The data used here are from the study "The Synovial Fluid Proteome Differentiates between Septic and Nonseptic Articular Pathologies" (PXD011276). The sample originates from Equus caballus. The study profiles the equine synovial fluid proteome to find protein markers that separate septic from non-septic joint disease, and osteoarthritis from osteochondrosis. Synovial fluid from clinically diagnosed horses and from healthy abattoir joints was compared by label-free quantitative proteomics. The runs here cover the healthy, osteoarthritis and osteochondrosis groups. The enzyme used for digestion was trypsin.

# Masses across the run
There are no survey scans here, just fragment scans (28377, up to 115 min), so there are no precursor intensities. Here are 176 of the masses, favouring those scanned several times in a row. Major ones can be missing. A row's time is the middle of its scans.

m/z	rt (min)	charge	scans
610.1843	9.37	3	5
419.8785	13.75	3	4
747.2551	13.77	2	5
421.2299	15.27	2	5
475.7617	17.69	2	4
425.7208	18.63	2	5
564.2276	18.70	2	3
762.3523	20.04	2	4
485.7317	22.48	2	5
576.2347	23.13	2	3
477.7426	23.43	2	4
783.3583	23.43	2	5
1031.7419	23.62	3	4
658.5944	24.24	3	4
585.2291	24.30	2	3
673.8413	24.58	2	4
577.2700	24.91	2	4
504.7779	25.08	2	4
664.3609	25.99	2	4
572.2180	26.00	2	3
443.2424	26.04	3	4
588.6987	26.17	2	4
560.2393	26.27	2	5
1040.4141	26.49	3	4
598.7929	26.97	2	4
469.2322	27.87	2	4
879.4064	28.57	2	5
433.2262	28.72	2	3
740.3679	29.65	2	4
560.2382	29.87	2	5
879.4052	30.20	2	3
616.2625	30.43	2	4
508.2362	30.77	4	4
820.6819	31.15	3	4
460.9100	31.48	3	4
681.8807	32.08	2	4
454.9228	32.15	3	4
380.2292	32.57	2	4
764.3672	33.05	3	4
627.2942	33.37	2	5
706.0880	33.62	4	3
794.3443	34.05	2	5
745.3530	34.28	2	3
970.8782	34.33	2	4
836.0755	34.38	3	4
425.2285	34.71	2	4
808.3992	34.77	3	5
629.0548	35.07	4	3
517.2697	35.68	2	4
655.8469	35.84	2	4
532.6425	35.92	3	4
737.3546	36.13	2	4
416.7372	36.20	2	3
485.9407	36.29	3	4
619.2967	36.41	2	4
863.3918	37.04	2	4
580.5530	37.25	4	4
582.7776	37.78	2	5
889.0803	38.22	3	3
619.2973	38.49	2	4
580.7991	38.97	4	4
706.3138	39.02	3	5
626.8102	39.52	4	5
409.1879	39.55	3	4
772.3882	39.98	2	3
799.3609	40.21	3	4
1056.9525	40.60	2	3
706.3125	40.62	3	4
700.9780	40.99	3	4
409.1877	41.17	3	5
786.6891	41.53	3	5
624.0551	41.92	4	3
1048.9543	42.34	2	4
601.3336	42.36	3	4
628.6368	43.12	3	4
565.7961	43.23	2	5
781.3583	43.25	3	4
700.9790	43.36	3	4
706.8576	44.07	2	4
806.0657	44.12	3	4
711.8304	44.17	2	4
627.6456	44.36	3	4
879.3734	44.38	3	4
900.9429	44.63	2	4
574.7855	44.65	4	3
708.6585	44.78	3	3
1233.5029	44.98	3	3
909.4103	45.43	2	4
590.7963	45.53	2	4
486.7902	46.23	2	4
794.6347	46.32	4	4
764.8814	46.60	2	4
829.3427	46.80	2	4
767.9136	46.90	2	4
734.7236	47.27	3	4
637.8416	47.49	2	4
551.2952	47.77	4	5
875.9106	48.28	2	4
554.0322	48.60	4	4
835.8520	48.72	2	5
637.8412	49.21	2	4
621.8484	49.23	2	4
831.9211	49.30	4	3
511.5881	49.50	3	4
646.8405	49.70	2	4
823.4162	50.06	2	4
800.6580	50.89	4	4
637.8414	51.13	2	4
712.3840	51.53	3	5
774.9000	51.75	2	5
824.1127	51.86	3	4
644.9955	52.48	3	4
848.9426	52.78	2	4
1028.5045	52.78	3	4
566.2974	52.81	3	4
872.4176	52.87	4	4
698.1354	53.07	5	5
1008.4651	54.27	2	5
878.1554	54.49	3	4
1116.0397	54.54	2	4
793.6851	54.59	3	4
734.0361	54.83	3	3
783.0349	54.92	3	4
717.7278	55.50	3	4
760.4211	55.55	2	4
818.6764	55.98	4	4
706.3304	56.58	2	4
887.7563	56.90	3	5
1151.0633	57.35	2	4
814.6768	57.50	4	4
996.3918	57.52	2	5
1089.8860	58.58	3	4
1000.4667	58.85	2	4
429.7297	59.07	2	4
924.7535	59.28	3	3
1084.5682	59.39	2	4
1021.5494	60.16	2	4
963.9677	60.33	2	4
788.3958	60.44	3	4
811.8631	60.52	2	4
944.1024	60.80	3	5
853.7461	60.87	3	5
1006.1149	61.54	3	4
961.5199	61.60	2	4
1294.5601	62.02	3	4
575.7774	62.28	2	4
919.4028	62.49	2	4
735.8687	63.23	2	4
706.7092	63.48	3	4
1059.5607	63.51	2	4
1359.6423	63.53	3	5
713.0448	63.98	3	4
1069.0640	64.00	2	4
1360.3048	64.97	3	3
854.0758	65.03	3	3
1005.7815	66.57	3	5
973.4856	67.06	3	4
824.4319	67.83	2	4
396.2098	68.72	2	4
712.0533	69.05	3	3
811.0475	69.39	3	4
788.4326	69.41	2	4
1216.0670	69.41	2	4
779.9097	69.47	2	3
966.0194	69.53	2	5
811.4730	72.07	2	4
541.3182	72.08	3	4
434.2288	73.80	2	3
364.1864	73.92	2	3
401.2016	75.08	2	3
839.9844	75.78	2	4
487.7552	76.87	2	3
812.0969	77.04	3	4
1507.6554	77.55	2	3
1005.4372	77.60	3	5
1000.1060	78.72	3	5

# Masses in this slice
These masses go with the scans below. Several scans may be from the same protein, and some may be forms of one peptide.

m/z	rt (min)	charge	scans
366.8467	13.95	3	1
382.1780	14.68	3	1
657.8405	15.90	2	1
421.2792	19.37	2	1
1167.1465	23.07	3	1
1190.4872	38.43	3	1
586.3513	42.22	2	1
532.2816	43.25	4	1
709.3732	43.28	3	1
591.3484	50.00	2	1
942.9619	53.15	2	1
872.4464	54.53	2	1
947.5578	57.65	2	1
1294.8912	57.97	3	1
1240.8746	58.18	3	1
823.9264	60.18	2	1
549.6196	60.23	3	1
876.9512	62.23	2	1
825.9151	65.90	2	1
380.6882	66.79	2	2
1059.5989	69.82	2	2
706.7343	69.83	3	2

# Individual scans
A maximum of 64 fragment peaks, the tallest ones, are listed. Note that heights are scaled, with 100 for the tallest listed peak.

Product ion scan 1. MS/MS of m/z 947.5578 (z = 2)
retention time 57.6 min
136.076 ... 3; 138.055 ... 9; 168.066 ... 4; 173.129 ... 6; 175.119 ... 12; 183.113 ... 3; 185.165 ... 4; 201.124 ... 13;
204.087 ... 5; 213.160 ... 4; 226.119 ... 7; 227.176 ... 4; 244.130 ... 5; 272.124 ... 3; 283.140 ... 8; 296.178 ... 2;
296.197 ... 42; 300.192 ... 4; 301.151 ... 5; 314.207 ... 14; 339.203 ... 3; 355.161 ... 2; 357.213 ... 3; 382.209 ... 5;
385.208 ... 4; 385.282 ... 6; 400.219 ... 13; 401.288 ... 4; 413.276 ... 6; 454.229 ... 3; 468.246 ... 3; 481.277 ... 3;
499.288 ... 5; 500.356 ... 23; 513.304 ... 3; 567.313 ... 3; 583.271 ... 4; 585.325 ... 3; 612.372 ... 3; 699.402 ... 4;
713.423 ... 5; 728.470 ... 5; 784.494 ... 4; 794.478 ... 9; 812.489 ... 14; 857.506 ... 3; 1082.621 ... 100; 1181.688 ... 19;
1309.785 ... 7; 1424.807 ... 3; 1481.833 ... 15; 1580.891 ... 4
Interpreted peaks:
175.119 → y_1 +R
401.288 → y_3 +LL
500.356 → y_4 +V
728.470 → y_6 +LD
857.506 → y_7 +E
1082.621 → y_9 +PQ
1181.688 → y_10 +V
1309.785 → y_11 +K
1424.807 → y_12 +D
1481.833 → y_13 +G
1580.891 → y_14 +V
201.124 → b_2 +LS
314.207 → b_3 +L
413.276 → b_4 +V
585.325 → b_6 +GD
713.423 → b_7 +K
812.489 → b_8 +V
183.113 → b_2-H2O
296.197 → b_3-H2O
567.313 → b_6-H2O
794.478 → b_8-H2O
173.129 → a_2
385.282 → a_4
784.494 → a_8
185.165 → internal LV-CO
213.160 → internal LV
226.119 → internal PQ
227.176 → internal LL
244.130 → internal DK
272.124 → internal VGD
300.192 → internal SLV
301.151 → internal GDK
355.161 → internal PQE
357.213 → internal SLVG
385.208 → internal LVGD
400.219 → internal VGDK
454.229 → internal VPQE
468.246 → internal PQEL
583.271 → internal PQELD
Peptide matches:
1) LSLVGDKVPQELDVLLR - 99%

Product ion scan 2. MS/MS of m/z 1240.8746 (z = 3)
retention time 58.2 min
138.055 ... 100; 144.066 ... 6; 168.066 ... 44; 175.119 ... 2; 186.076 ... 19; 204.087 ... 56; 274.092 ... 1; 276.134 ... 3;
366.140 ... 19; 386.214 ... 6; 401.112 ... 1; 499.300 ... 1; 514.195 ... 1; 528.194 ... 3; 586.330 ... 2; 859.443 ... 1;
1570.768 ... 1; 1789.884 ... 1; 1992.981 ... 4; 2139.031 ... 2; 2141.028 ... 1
Interpreted peaks:
175.119 → y_1 +R
386.214 → y_3 +PN
499.300 → y_4 +L
586.330 → y_5 +S
276.134 → b_3 +GAF
138.055 → oxonium HexNAc fragment
144.066 → oxonium HexNAc fragment
168.066 → oxonium HexNAc-2H2O
186.076 → oxonium HexNAc-H2O
204.087 → oxonium HexNAc
366.140 → oxonium HexHexNAc
528.194 → oxonium Hex2HexNAc
1992.981 → Y1
2139.031 → Y1+Fuc
Peptide matches:
1) GAFFPLAEAN[Glycan:HexNAc4Hex6Fuc1]WSLPNR - 90%

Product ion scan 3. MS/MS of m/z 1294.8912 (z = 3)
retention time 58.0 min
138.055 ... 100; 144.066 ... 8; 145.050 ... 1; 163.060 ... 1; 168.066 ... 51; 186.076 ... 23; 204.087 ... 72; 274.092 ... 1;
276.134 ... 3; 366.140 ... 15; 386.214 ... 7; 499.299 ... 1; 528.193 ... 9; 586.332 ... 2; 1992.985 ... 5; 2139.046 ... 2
Interpreted peaks:
386.214 → y_3 +PNR
499.299 → y_4 +L
586.332 → y_5 +S
276.134 → b_3 +GAF
138.055 → oxonium HexNAc fragment
144.066 → oxonium HexNAc fragment
168.066 → oxonium HexNAc-2H2O
186.076 → oxonium HexNAc-H2O
204.087 → oxonium HexNAc
366.140 → oxonium HexHexNAc
528.193 → oxonium Hex2HexNAc
1992.985 → Y1
2139.046 → Y1+Fuc
Peptide matches:
1) GAFFPLAEAN[Glycan:HexNAc4Hex7Fuc1]WSLPNR - 90%

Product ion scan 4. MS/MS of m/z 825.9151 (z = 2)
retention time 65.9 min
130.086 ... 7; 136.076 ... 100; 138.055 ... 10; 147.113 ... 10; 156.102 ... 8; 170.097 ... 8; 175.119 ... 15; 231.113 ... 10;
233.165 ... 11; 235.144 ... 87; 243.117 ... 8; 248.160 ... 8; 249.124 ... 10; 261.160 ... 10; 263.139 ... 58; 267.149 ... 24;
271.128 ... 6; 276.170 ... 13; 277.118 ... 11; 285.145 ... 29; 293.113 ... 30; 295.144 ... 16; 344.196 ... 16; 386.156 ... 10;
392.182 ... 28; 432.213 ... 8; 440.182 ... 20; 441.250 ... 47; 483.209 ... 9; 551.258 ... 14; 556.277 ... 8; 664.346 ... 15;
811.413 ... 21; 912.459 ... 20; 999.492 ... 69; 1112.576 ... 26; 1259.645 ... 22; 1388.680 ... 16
Interpreted peaks:
175.119 → y_1 +R
551.258 → y_5
664.346 → y_6 +I
811.413 → y_7 +F
912.459 → y_8 +T
999.492 → y_9 +S
1112.576 → y_10 +L
1259.645 → y_11 +F
1388.680 → y_12 +E
263.139 → b_2 +VY
392.182 → b_3 +E
235.144 → a_2
231.113 → internal TF-H2O
233.165 → internal FL-CO
249.124 → internal TF
261.160 → internal FL
277.118 → internal EF
293.113 → internal YE
440.182 → internal YEF
136.076 → imm Y
Peptide matches:
1) VYEFLSTFITSGMR - 99%

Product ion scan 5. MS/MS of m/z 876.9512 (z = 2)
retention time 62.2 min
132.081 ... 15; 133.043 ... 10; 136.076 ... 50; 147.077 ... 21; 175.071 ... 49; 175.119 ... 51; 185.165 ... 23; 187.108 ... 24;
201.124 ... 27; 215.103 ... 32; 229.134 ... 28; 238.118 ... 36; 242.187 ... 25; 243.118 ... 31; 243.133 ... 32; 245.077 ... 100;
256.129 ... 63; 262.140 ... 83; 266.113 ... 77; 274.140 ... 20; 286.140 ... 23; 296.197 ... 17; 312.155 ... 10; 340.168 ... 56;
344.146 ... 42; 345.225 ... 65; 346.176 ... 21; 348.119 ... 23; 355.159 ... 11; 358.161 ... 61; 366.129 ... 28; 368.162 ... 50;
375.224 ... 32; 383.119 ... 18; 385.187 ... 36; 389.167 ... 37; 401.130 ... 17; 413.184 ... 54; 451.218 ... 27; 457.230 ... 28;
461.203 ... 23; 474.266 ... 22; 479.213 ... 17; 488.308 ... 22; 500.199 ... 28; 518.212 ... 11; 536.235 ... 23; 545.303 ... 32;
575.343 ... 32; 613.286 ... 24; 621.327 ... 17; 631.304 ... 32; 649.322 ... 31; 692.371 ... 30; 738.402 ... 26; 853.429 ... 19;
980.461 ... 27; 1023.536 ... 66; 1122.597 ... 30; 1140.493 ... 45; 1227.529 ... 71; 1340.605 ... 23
Interpreted peaks:
262.140 → y_2 +KD
375.224 → y_3 +L
488.308 → y_4 +L
575.343 → y_5 +S
738.402 → y_6 +Y
853.429 → y_7 +D
1023.536 → y_9 +GI
1122.597 → y_10 +V
175.071 → b_2 +SS
274.140 → b_3 +V
389.167 → b_4 +D
518.212 → b_5 +E
256.129 → b_3-H2O
500.199 → b_5-H2O
613.286 → b_6-H2O
147.077 → a_2
286.140 → internal GID
344.146 → internal VDE
348.119 → internal DYS-H2O
358.161 → internal DEL
366.129 → internal DYS
457.230 → internal VDEL
479.213 → internal IDYS
136.076 → imm Y
Peptide matches:
1) SSVDELVGIDYSLLKD - 99%

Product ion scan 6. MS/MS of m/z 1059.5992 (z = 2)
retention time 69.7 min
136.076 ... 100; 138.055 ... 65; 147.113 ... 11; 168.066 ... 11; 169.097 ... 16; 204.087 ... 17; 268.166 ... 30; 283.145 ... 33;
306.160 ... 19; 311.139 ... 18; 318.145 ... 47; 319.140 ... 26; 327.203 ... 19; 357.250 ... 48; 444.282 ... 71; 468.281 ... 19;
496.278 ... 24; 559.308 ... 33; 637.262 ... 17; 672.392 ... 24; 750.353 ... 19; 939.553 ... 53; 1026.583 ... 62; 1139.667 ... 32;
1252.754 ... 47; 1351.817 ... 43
Interpreted peaks:
147.113 → y_1 +K
357.250 → y_3 +PL
444.282 → y_4 +S
559.308 → y_5 +D
672.392 → y_6 +I
939.553 → y_9 +PAV
1026.583 → y_10 +S
1139.667 → y_11 +L
1252.754 → y_12 +L
1351.817 → y_13 +V
318.145 → b_3-H2O
637.262 → b_6-NH3
750.353 → b_7-NH3
169.097 → internal PA
268.166 → internal PAV
283.145 → internal YF-CO
311.139 → internal YF
319.140 → internal FGN
327.203 → internal NIV
496.278 → internal PAVID
136.076 → imm Y
Peptide matches:
1) ATYFGNIVLLSPAVIDSPLK - 99%

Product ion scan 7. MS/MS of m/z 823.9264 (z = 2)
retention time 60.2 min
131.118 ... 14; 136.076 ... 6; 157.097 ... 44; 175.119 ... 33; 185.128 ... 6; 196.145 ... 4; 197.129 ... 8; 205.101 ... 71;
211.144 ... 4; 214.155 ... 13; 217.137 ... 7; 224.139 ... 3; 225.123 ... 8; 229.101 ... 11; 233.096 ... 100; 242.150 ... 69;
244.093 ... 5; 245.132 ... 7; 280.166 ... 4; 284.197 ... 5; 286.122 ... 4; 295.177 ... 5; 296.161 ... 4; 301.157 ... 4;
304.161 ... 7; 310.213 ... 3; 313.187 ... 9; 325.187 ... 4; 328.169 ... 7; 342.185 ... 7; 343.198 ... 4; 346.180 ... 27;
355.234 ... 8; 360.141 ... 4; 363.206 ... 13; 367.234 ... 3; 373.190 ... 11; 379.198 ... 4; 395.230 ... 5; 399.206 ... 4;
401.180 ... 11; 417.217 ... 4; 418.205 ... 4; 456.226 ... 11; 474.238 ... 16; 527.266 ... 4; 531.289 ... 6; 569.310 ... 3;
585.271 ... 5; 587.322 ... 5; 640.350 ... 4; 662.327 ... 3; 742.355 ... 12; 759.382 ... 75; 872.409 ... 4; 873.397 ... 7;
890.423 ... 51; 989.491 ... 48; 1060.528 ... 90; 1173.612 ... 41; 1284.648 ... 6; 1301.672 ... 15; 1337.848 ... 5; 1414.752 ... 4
Interpreted peaks:
175.119 → y_1 +R
304.161 → y_2 +E
418.205 → y_3 +N
531.289 → y_4 +L
662.327 → y_5 +M
759.382 → y_6 +P
890.423 → y_7 +M
989.491 → y_8 +V
1060.528 → y_9 +A
1173.612 → y_10 +I
1301.672 → y_11 +Q
1414.752 → y_12 +L
233.096 → b_2 +TM
346.180 → b_3 +L
474.238 → b_4 +Q
587.322 → b_5 +I
401.180 → y_3-NH3
742.355 → y_6-NH3
872.409 → y_7-H2O
873.397 → y_7-NH3
1284.648 → y_11-NH3
328.169 → b_3-H2O
456.226 → b_4-H2O
569.310 → b_5-H2O
640.350 → b_6-H2O
205.101 → a_2
185.128 → internal IA
214.155 → internal LQ-CO
217.137 → internal ML-CO
229.101 → internal MP
242.150 → internal LQ
244.093 → internal NE
245.132 → internal ML
284.197 → internal IAV
313.187 → internal QIA
342.185 → internal PML
355.234 → internal LQI
360.141 → internal MPM
373.190 → internal MLQ
399.206 → internal AVMP
585.271 → internal PMLNE
Peptide matches:
1) TMLQIAVMPMLNER - 99%

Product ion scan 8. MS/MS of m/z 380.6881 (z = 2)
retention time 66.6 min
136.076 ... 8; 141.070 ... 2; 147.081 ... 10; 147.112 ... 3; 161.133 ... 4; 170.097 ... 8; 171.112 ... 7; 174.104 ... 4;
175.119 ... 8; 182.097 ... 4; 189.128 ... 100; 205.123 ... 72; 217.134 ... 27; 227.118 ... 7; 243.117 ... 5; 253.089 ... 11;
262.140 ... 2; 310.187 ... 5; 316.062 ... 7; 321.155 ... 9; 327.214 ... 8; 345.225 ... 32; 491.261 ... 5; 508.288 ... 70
Interpreted peaks: nothing assigned
Peptide matches: no peptide assigned

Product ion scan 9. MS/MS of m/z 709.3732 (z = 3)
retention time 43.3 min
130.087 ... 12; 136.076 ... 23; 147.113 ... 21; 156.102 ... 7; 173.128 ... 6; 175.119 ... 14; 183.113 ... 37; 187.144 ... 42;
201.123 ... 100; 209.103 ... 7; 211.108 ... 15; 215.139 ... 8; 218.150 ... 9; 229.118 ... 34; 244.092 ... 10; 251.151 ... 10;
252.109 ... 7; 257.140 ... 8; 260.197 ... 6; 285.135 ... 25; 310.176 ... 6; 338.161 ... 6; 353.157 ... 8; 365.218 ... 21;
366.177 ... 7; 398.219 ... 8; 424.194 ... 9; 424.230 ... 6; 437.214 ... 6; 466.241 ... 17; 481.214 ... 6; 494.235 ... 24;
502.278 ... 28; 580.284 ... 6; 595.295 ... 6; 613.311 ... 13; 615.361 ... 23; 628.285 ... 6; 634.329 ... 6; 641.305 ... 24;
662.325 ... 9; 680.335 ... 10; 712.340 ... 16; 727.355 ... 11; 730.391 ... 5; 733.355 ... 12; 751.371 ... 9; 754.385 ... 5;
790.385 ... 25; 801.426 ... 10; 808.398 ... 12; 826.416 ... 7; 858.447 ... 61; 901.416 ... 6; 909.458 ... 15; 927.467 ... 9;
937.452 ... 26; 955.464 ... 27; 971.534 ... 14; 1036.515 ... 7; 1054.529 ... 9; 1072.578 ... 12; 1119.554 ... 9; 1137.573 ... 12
Interpreted peaks:
147.113 → y_1 +K
218.150 → y_2 +A
365.218 → y_3 +F
183.113 → y_3 2+
502.278 → y_4 +H
615.361 → y_5 +L
730.391 → y_6 +D
801.426 → y_7 +A
858.447 → y_8 +G
971.534 → y_9 +I
1072.578 → y_10 +T
229.118 → b_2 +EV
680.335 → b_6
751.371 → b_7 +A
808.398 → b_8 +G
955.464 → b_9 +F
1054.529 → b_10 +V
130.087 → y_1-NH3
211.108 → b_2-H2O
310.176 → b_3-H2O
662.325 → b_6-H2O
790.385 → b_8-H2O
937.452 → b_9-H2O
1036.515 → b_10-H2O
1137.573 → b_11-H2O
201.123 → a_2
927.467 → a_9
187.144 → internal TI-CO
209.103 → internal HA
215.139 → internal TI
244.092 → internal GAD
251.151 → internal LH
252.109 → internal NH
257.140 → internal HF-CO
285.135 → internal HF
353.157 → internal TNH
366.177 → internal DLH
398.219 → internal LHF
424.194 → internal TNHA
437.214 → internal ADLH
Peptide matches:
1) EVVTNHAGFVTIGADLHFAK - 99%

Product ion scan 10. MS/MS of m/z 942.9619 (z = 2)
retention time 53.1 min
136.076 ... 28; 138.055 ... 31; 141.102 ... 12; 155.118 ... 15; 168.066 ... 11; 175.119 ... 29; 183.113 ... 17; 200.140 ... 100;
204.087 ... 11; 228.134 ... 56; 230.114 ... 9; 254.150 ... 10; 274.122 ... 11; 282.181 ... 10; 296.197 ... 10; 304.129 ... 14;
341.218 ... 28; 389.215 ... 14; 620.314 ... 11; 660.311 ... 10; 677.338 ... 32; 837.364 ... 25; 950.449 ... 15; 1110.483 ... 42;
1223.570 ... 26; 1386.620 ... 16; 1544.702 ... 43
Interpreted peaks:
175.119 → y_1 +R
620.314 → y_5
677.338 → y_6 +G
837.364 → y_7 +C[Carbamidomethyl]
950.449 → y_8 +I
1110.483 → y_9 +C[Carbamidomethyl]
1223.570 → y_10 +I
1386.620 → y_11 +Y
1544.702 → y_13 +GT
228.134 → b_2 +NL
341.218 → b_3 +I
660.311 → y_6-NH3
200.140 → a_2
274.122 → internal IC[Carbamidomethyl]
136.076 → imm Y
Peptide matches:
1) NLIGTYIC[Carbamidomethyl]IC[Carbamidomethyl]GPGYQR - 99%

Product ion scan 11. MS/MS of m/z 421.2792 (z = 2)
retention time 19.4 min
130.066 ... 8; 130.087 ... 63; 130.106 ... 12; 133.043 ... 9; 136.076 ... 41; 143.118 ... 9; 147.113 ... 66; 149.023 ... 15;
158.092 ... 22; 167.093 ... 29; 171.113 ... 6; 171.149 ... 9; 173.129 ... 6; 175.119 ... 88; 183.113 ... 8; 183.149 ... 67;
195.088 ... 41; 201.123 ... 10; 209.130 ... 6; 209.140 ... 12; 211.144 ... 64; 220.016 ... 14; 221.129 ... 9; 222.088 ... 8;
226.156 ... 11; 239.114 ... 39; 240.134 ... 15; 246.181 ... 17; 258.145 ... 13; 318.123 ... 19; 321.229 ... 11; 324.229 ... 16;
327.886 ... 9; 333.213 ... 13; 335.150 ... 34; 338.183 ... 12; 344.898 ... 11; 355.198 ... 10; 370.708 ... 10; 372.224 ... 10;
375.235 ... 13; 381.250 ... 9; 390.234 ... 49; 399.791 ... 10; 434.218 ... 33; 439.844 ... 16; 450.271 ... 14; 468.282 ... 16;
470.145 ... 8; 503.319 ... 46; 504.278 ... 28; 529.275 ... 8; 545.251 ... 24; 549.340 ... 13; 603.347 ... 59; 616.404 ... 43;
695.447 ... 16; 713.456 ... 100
Interpreted peaks:
147.113 → y_1 +K
246.181 → y_2 +V
333.213 → y_3 +S
390.234 → y_4 +G
503.319 → y_5 +I
616.404 → y_6 +L
713.456 → y_7 +P
226.156 → b_2 +KP
695.447 → b_7
130.087 → y_1-NH3
372.224 → y_4-H2O
209.130 → b_2-NH3
321.229 → b_3-H2O
240.134 → internal IGS-H2O
258.145 → internal IGS
324.229 → internal PLI
381.250 → internal PLIG
468.282 → internal PLIGS
Peptide matches:
1) KPLIGSVK - 99%

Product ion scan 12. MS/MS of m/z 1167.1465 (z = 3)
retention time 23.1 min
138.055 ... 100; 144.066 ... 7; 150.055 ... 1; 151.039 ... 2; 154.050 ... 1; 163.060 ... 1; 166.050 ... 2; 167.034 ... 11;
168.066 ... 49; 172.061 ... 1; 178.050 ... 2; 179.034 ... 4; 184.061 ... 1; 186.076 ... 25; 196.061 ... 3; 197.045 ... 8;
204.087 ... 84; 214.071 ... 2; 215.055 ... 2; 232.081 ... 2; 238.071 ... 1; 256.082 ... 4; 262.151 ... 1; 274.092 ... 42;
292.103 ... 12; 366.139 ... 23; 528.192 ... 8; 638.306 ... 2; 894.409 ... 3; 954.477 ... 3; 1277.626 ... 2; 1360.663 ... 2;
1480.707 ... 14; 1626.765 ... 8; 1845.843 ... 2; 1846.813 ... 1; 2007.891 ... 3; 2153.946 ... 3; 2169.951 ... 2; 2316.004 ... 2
Interpreted peaks: nothing assigned
Peptide matches: unassigned

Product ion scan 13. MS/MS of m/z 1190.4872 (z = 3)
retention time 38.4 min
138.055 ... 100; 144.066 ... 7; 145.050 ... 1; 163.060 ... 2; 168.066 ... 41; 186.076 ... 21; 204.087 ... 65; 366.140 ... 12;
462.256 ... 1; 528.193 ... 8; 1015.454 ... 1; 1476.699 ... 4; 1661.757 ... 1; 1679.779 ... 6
Interpreted peaks: nothing assigned
Peptide matches: not identified

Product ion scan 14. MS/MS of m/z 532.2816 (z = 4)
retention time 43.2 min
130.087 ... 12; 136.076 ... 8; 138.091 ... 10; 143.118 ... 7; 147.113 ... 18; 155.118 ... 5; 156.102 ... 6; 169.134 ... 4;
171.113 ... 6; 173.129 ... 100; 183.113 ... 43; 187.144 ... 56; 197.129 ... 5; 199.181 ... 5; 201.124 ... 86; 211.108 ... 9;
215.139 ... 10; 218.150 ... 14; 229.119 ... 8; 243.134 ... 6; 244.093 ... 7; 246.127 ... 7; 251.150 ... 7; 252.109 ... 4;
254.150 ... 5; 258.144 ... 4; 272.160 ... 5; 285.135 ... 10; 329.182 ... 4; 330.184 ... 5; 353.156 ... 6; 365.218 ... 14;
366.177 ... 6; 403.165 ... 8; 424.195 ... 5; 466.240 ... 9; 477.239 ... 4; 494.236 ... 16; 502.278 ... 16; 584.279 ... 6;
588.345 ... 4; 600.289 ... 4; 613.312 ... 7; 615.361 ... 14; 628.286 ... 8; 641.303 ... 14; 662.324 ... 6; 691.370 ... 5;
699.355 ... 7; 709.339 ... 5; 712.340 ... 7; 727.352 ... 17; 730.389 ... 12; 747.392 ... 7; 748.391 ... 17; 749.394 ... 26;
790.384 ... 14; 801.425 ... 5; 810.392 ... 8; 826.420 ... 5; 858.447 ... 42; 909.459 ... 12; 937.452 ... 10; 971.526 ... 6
The same neutral mass as scan 9, at another charge and at about the same time. Recurring here: that scan's y_3, y_3 2+, y_4, y_5, y_6, y_7, y_8 and y_9.
Interpreted peaks:
147.113 → y_1 +K
218.150 → y_2 +A
365.218 → y_3 +F
183.113 → y_3 2+
502.278 → y_4 +H
615.361 → y_5 +L
730.389 → y_6 +D
801.425 → y_7 +A
858.447 → y_8 +G
971.526 → y_9 +I
229.119 → b_2 +EV
130.087 → y_1-NH3
211.108 → b_2-H2O
662.324 → b_6-H2O
790.384 → b_8-H2O
937.452 → b_9-H2O
201.124 → a_2
244.093 → internal GAD
254.150 → internal TIG-H2O
272.160 → internal TIG
353.156 → internal TNH
366.177 → internal DLH
424.195 → internal TNHA
Peptide matches:
1) EVVTNHAGFVTIGADLHFAK - 99%

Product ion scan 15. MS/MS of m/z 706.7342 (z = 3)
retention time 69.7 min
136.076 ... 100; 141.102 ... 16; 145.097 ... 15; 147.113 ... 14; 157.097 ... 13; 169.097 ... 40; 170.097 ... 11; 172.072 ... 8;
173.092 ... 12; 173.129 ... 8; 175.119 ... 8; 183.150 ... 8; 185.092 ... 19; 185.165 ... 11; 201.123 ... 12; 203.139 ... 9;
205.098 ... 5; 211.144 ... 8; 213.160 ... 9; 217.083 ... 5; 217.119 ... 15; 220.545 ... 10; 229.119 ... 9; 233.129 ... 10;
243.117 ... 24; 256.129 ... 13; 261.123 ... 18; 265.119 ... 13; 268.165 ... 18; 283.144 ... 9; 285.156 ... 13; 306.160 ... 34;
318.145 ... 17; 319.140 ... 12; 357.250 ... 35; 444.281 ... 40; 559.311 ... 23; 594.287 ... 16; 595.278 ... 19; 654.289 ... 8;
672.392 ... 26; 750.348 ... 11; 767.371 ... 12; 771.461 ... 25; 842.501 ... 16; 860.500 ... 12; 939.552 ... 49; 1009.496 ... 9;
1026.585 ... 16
The same neutral mass as scan 6, at another charge and at about the same time. The peaks in common include that scan's y_1, y_3, y_4, y_5, y_6, y_9 and y_10.
Interpreted peaks:
147.113 → y_1 +K
357.250 → y_3 +PL
444.281 → y_4 +S
559.311 → y_5 +D
672.392 → y_6 +I
771.461 → y_7 +V
842.501 → y_8 +A
939.552 → y_9 +P
1026.585 → y_10 +S
173.092 → b_2 +AT
654.289 → b_6
767.371 → b_7 +I
318.145 → b_3-H2O
750.348 → b_7-NH3
145.097 → a_2
141.102 → internal PA-CO
157.097 → internal SP-CO
169.097 → internal PA
172.072 → internal GN
173.129 → internal LS-CO
183.150 → internal PL-CO
185.092 → internal SP
185.165 → internal IV-CO
201.123 → internal LS
205.098 → internal FG
211.144 → internal PL
213.160 → internal IV
229.119 → internal ID
256.129 → internal SPA
265.119 → internal TY
268.165 → internal PAV
285.156 → internal GNI
319.140 → internal FGN
136.076 → imm Y
Peptide matches:
1) ATYFGNIVLLSPAVIDSPLK - 99%

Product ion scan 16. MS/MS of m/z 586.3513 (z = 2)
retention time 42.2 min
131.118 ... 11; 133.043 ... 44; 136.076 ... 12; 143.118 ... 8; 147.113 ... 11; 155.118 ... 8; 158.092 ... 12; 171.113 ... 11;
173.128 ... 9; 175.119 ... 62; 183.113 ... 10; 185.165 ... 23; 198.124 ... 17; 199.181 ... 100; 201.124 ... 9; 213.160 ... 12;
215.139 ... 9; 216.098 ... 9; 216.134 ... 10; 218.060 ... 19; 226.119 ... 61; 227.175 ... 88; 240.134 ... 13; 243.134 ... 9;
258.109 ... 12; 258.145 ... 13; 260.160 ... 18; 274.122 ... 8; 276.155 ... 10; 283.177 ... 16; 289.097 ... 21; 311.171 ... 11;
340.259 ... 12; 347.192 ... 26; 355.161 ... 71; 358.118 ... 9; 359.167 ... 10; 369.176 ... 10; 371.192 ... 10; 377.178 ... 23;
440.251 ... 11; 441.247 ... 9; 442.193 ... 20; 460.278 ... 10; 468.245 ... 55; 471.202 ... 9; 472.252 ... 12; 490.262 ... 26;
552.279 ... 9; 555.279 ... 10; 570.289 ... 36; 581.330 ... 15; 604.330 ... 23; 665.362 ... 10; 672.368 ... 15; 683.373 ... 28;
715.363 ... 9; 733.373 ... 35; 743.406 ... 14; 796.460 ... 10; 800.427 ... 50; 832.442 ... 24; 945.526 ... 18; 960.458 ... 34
Interpreted peaks:
147.113 → y_1 +K
276.155 → y_2 +E
347.192 → y_3 +A
460.278 → y_4 +I
604.330 → y_6 +GS
733.373 → y_7 +E
832.442 → y_8 +V
945.526 → y_9 +L
227.175 → b_2 +LL
340.259 → b_3 +L
258.145 → y_2-H2O
715.363 → y_7-H2O
199.181 → a_2
Peptide matches:
1) LLLVEGSIAEK - 99%

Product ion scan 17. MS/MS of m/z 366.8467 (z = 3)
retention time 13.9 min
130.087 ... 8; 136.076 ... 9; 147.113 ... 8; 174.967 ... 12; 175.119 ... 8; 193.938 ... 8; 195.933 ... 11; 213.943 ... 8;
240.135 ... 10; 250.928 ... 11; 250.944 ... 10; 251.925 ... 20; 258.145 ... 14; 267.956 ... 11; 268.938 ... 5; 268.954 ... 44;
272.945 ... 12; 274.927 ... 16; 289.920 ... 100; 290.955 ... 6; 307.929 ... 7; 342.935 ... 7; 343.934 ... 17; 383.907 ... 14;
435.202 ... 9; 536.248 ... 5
Interpreted peaks:
147.113 → y_1 +K
435.202 → y_3 +C[Carbamidomethyl]Q
536.248 → y_4 +T
258.145 → b_2 +KE
130.087 → y_1-NH3
240.135 → b_2-H2O
Peptide matches:
1) KEFSATC[Carbamidomethyl]QK - 90%

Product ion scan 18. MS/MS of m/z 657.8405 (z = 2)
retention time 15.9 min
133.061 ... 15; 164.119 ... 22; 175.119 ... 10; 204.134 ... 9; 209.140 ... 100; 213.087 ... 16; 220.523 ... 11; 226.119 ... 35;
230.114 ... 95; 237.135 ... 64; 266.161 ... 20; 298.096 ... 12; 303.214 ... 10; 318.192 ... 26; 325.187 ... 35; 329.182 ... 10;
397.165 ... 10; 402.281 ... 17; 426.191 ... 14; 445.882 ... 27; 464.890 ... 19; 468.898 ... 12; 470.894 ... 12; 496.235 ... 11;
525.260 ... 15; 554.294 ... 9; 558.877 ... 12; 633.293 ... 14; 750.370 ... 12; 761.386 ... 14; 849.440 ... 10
Interpreted peaks:
133.061 → y_1 +N
230.114 → y_2 +P
329.182 → y_3 +V
554.294 → y_5 +PQ
237.135 → b_2 +HV
496.235 → b_4 +VC[Carbamidomethyl]
633.293 → b_5 +H
761.386 → b_6 +K
213.087 → y_2-NH3
318.192 → b_3-H2O
209.140 → a_2
226.119 → internal PQ
266.161 → internal HK
298.096 → internal C[Carbamidomethyl]H
325.187 → internal PQV
397.165 → internal VC[Carbamidomethyl]H
426.191 → internal C[Carbamidomethyl]HK
525.260 → internal VC[Carbamidomethyl]HK
Peptide matches:
1) HVVC[Carbamidomethyl]HKPQVPN - 99%

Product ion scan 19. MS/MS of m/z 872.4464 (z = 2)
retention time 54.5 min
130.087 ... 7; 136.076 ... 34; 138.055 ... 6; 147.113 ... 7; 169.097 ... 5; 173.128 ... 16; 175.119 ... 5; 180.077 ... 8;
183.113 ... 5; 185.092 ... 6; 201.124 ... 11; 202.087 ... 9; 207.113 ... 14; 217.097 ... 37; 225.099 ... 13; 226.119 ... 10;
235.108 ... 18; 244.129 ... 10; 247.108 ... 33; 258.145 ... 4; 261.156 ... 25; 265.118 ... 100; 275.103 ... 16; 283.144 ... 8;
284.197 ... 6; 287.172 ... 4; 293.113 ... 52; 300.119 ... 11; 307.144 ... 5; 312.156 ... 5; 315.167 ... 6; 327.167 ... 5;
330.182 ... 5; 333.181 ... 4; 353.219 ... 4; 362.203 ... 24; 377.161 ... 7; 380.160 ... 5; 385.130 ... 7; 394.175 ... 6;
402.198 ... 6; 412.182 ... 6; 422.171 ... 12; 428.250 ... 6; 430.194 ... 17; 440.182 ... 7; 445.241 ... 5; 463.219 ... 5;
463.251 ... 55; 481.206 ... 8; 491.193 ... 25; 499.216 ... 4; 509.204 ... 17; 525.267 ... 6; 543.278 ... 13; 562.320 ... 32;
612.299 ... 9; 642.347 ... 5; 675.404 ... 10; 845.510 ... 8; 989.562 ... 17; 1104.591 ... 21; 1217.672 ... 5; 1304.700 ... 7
Interpreted peaks:
147.113 → y_1 +K
261.156 → y_2 +N
362.203 → y_3 +T
463.251 → y_4 +T
562.320 → y_5 +V
675.404 → y_6 +I
845.510 → y_8 +GL
989.562 → y_10 +GS
1104.591 → y_11 +D
1217.672 → y_12 +I
1304.700 → y_13 +S
293.113 → b_2 +EY
440.182 → b_3 +F
130.087 → y_1-NH3
244.129 → y_2-NH3
445.241 → y_4-H2O
275.103 → b_2-H2O
422.171 → b_3-H2O
509.204 → b_4-H2O
265.118 → a_2
412.182 → a_3
173.128 → internal SI-CO
183.113 → internal SI-H2O
201.124 → internal SI
207.113 → internal FS-CO
217.097 → internal FS-H2O
235.108 → internal FS
258.145 → internal SGL
284.197 → internal GLI
315.167 → internal GSGL
463.219 → internal FSID
136.076 → imm Y
Peptide matches:
1) EYFSIDGSGLIVTTNK - 99%

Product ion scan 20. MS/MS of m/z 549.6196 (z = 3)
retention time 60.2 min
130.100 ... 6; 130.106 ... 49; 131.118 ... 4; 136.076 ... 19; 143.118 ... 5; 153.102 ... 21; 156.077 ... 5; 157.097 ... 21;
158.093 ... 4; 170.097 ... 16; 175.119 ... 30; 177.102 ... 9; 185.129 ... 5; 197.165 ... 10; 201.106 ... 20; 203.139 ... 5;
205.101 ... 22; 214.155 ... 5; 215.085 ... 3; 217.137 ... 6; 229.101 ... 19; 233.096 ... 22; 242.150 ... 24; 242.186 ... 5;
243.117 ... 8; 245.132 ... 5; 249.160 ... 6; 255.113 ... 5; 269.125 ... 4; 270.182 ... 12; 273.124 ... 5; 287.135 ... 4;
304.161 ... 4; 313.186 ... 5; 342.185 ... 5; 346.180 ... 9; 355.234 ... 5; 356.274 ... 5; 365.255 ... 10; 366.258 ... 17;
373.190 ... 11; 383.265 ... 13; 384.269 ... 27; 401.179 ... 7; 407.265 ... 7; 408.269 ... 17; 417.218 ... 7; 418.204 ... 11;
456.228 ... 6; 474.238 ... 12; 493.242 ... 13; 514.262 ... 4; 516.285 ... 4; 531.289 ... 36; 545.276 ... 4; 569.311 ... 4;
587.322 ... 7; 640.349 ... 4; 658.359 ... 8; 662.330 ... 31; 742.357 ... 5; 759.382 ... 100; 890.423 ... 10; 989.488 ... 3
The same neutral mass as scan 7, in a different charge state and at about the same time. Shared peaks include scan 7's y_1, y_2, y_3, y_4, y_5, y_6, y_7 and y_8.
Interpreted peaks:
175.119 → y_1 +R
304.161 → y_2 +E
418.204 → y_3 +N
531.289 → y_4 +L
662.330 → y_5 +M
759.382 → y_6 +P
890.423 → y_7 +M
989.488 → y_8 +V
233.096 → b_2 +TM
346.180 → b_3 +L
474.238 → b_4 +Q
587.322 → b_5 +I
658.359 → b_6 +A
158.093 → y_1-NH3
287.135 → y_2-NH3
401.179 → y_3-NH3
514.262 → y_4-NH3
742.357 → y_6-NH3
215.085 → b_2-H2O
456.228 → b_4-H2O
569.311 → b_5-H2O
640.349 → b_6-H2O
205.101 → a_2
185.129 → internal IA
201.106 → internal MP-CO
214.155 → internal LQ-CO
217.137 → internal ML-CO
229.101 → internal MP
242.150 → internal LQ
245.132 → internal ML
313.186 → internal QIA
342.185 → internal PML
355.234 → internal LQI
373.190 → internal MLQ
Peptide matches:
1) TMLQIAVMPMLNER - 99%

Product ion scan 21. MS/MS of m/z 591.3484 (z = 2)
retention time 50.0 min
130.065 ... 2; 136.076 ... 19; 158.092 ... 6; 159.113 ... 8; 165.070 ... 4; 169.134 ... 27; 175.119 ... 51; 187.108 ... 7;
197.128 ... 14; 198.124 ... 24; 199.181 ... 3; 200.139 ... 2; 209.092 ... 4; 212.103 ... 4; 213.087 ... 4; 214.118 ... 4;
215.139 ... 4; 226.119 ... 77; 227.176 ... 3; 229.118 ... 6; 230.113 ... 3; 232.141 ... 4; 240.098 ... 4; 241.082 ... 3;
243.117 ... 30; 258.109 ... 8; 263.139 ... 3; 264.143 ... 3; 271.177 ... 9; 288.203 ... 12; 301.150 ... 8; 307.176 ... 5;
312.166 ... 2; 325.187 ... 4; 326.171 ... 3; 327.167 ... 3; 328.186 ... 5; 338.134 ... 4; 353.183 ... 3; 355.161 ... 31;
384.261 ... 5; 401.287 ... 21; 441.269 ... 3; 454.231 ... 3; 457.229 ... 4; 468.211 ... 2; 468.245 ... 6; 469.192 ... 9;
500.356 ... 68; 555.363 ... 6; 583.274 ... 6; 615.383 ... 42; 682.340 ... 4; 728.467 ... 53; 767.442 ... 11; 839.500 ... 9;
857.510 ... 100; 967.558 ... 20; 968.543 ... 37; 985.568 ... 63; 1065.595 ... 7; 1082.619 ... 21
Against scan 1, this peptide measures about 712.42 Da lighter. Shared peaks include that scan's y_1, y_3, y_4, y_6, y_7 and y_9.
Interpreted peaks:
175.119 → y_1 +R
288.203 → y_2 +L
401.287 → y_3 +L
500.356 → y_4 +V
615.383 → y_5 +D
728.467 → y_6 +L
857.510 → y_7 +E
985.568 → y_8 +Q
1082.619 → y_9 +P
197.128 → b_2 +VP
325.187 → b_3 +Q
454.231 → b_4 +E
682.340 → b_6 +LD
158.092 → y_1-NH3
271.177 → y_2-NH3
384.261 → y_3-NH3
839.500 → y_7-H2O
967.558 → y_8-H2O
968.543 → y_8-NH3
1065.595 → y_9-NH3
307.176 → b_3-H2O
169.134 → a_2
198.124 → internal PQ-CO
199.181 → internal LL-CO
226.119 → internal PQ
227.176 → internal LL
229.118 → internal LD
230.113 → internal QE-CO
240.098 → internal QE-H2O
258.109 → internal QE
328.186 → internal LDV
355.161 → internal PQE
441.269 → internal LDVL
457.229 → internal ELDV
468.245 → internal PQEL
583.274 → internal PQELD
Peptide matches:
1) VPQELDVLLR - 99%

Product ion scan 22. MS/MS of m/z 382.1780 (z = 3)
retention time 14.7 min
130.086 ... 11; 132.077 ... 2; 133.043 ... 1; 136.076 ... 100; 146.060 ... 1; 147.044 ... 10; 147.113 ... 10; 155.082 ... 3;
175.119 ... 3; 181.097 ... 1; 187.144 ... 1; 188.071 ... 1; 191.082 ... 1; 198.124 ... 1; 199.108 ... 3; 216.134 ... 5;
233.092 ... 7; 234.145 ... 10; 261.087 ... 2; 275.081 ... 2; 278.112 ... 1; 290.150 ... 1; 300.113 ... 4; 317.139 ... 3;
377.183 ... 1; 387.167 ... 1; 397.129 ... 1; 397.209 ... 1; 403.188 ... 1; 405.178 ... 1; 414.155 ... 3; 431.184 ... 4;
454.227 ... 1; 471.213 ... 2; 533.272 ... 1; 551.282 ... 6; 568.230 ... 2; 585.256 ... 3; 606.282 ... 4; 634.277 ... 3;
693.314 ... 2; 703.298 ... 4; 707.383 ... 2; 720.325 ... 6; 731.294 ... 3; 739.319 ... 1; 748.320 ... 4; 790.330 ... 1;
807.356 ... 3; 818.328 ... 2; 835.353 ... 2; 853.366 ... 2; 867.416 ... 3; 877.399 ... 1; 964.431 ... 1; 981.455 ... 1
Interpreted peaks:
147.113 → y_1 +K
234.145 → y_2 +S
397.209 → y_3 +Y
199.108 → y_3 2+
454.227 → y_4 +G
551.282 → y_5 +P
707.383 → y_6 +R
867.416 → y_7 +C[Carbamidomethyl]
981.455 → y_8 +N
278.112 → b_2 +YN
748.320 → b_6
130.086 → y_1-NH3
216.134 → y_2-H2O
533.272 → y_5-H2O
964.431 → y_8-NH3
261.087 → b_2-NH3
731.294 → b_6-NH3
720.325 → a_6
155.082 → internal PG
275.081 → internal NC[Carbamidomethyl]
317.139 → internal C[Carbamidomethyl]R
405.178 → internal PGYS
431.184 → internal NC[Carbamidomethyl]R
471.213 → internal C[Carbamidomethyl]RPG
133.043 → imm C(cam)
136.076 → imm Y
Peptide matches:
1) YNC[Carbamidomethyl]RPGYSK - 99%

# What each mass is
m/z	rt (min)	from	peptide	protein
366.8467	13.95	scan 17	KEFSATC[Carbamidomethyl]QK	C4BPA
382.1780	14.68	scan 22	YNC[Carbamidomethyl]RPGYSK	C4BPA
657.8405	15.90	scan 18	HVVC[Carbamidomethyl]HKPQVPN	C4BPA
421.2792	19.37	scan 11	KPLIGSVK	CDH5
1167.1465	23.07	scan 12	unlabelled	-
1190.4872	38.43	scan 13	unlabelled	-
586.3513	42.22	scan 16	LLLVEGSIAEK	FRZB
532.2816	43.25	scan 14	EVVTNHAGFVTIGADLHFAK	PLTP
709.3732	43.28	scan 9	EVVTNHAGFVTIGADLHFAK	PLTP
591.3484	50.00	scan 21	VPQELDVLLR	PLTP
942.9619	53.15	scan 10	NLIGTYIC[Carbamidomethyl]IC[Carbamidomethyl]GPGYQR	FBN1
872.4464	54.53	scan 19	EYFSIDGSGLIVTTNK	CDH5
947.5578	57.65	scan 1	LSLVGDKVPQELDVLLR	PLTP
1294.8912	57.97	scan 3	GAFFPLAEAN[Glycan:HexNAc4Hex7Fuc1]WSLPNR	PLTP
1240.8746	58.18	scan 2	GAFFPLAEAN[Glycan:HexNAc4Hex6Fuc1]WSLPNR	PLTP
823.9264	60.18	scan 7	TMLQIAVMPMLNER	PLTP
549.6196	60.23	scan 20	TMLQIAVMPMLNER	PLTP
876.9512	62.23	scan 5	SSVDELVGIDYSLLKD	PLTP
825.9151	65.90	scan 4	VYEFLSTFITSGMR	PLTP
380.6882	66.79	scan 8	unlabelled	-
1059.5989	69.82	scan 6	ATYFGNIVLLSPAVIDSPLK	PLTP
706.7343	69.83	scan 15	ATYFGNIVLLSPAVIDSPLK	PLTP

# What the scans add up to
- Scans 1, 2, 3, 4, 5, 6, 7, 9, 14, 15, 20 and 21: 8 peptides of Phospholipid transfer protein (PLTP, F7CR03). These scans cover residues 215-228, 258-273, 287-302, 339-375, 467-480 and 498-517 of its 547 residues.
- Scans 11 and 19: 2 peptides of Cadherin-5 (CDH5, F7AWA5). These scans cover residues 262-277 and 452-459 of its 850 residues.
- Scans 17, 18 and 22: 3 peptides of Complement component 4 binding protein alpha (C4BPA, A0A3Q2HVB6). These scans cover residues 197-205, 354-364 and 523-531 of its 714 residues.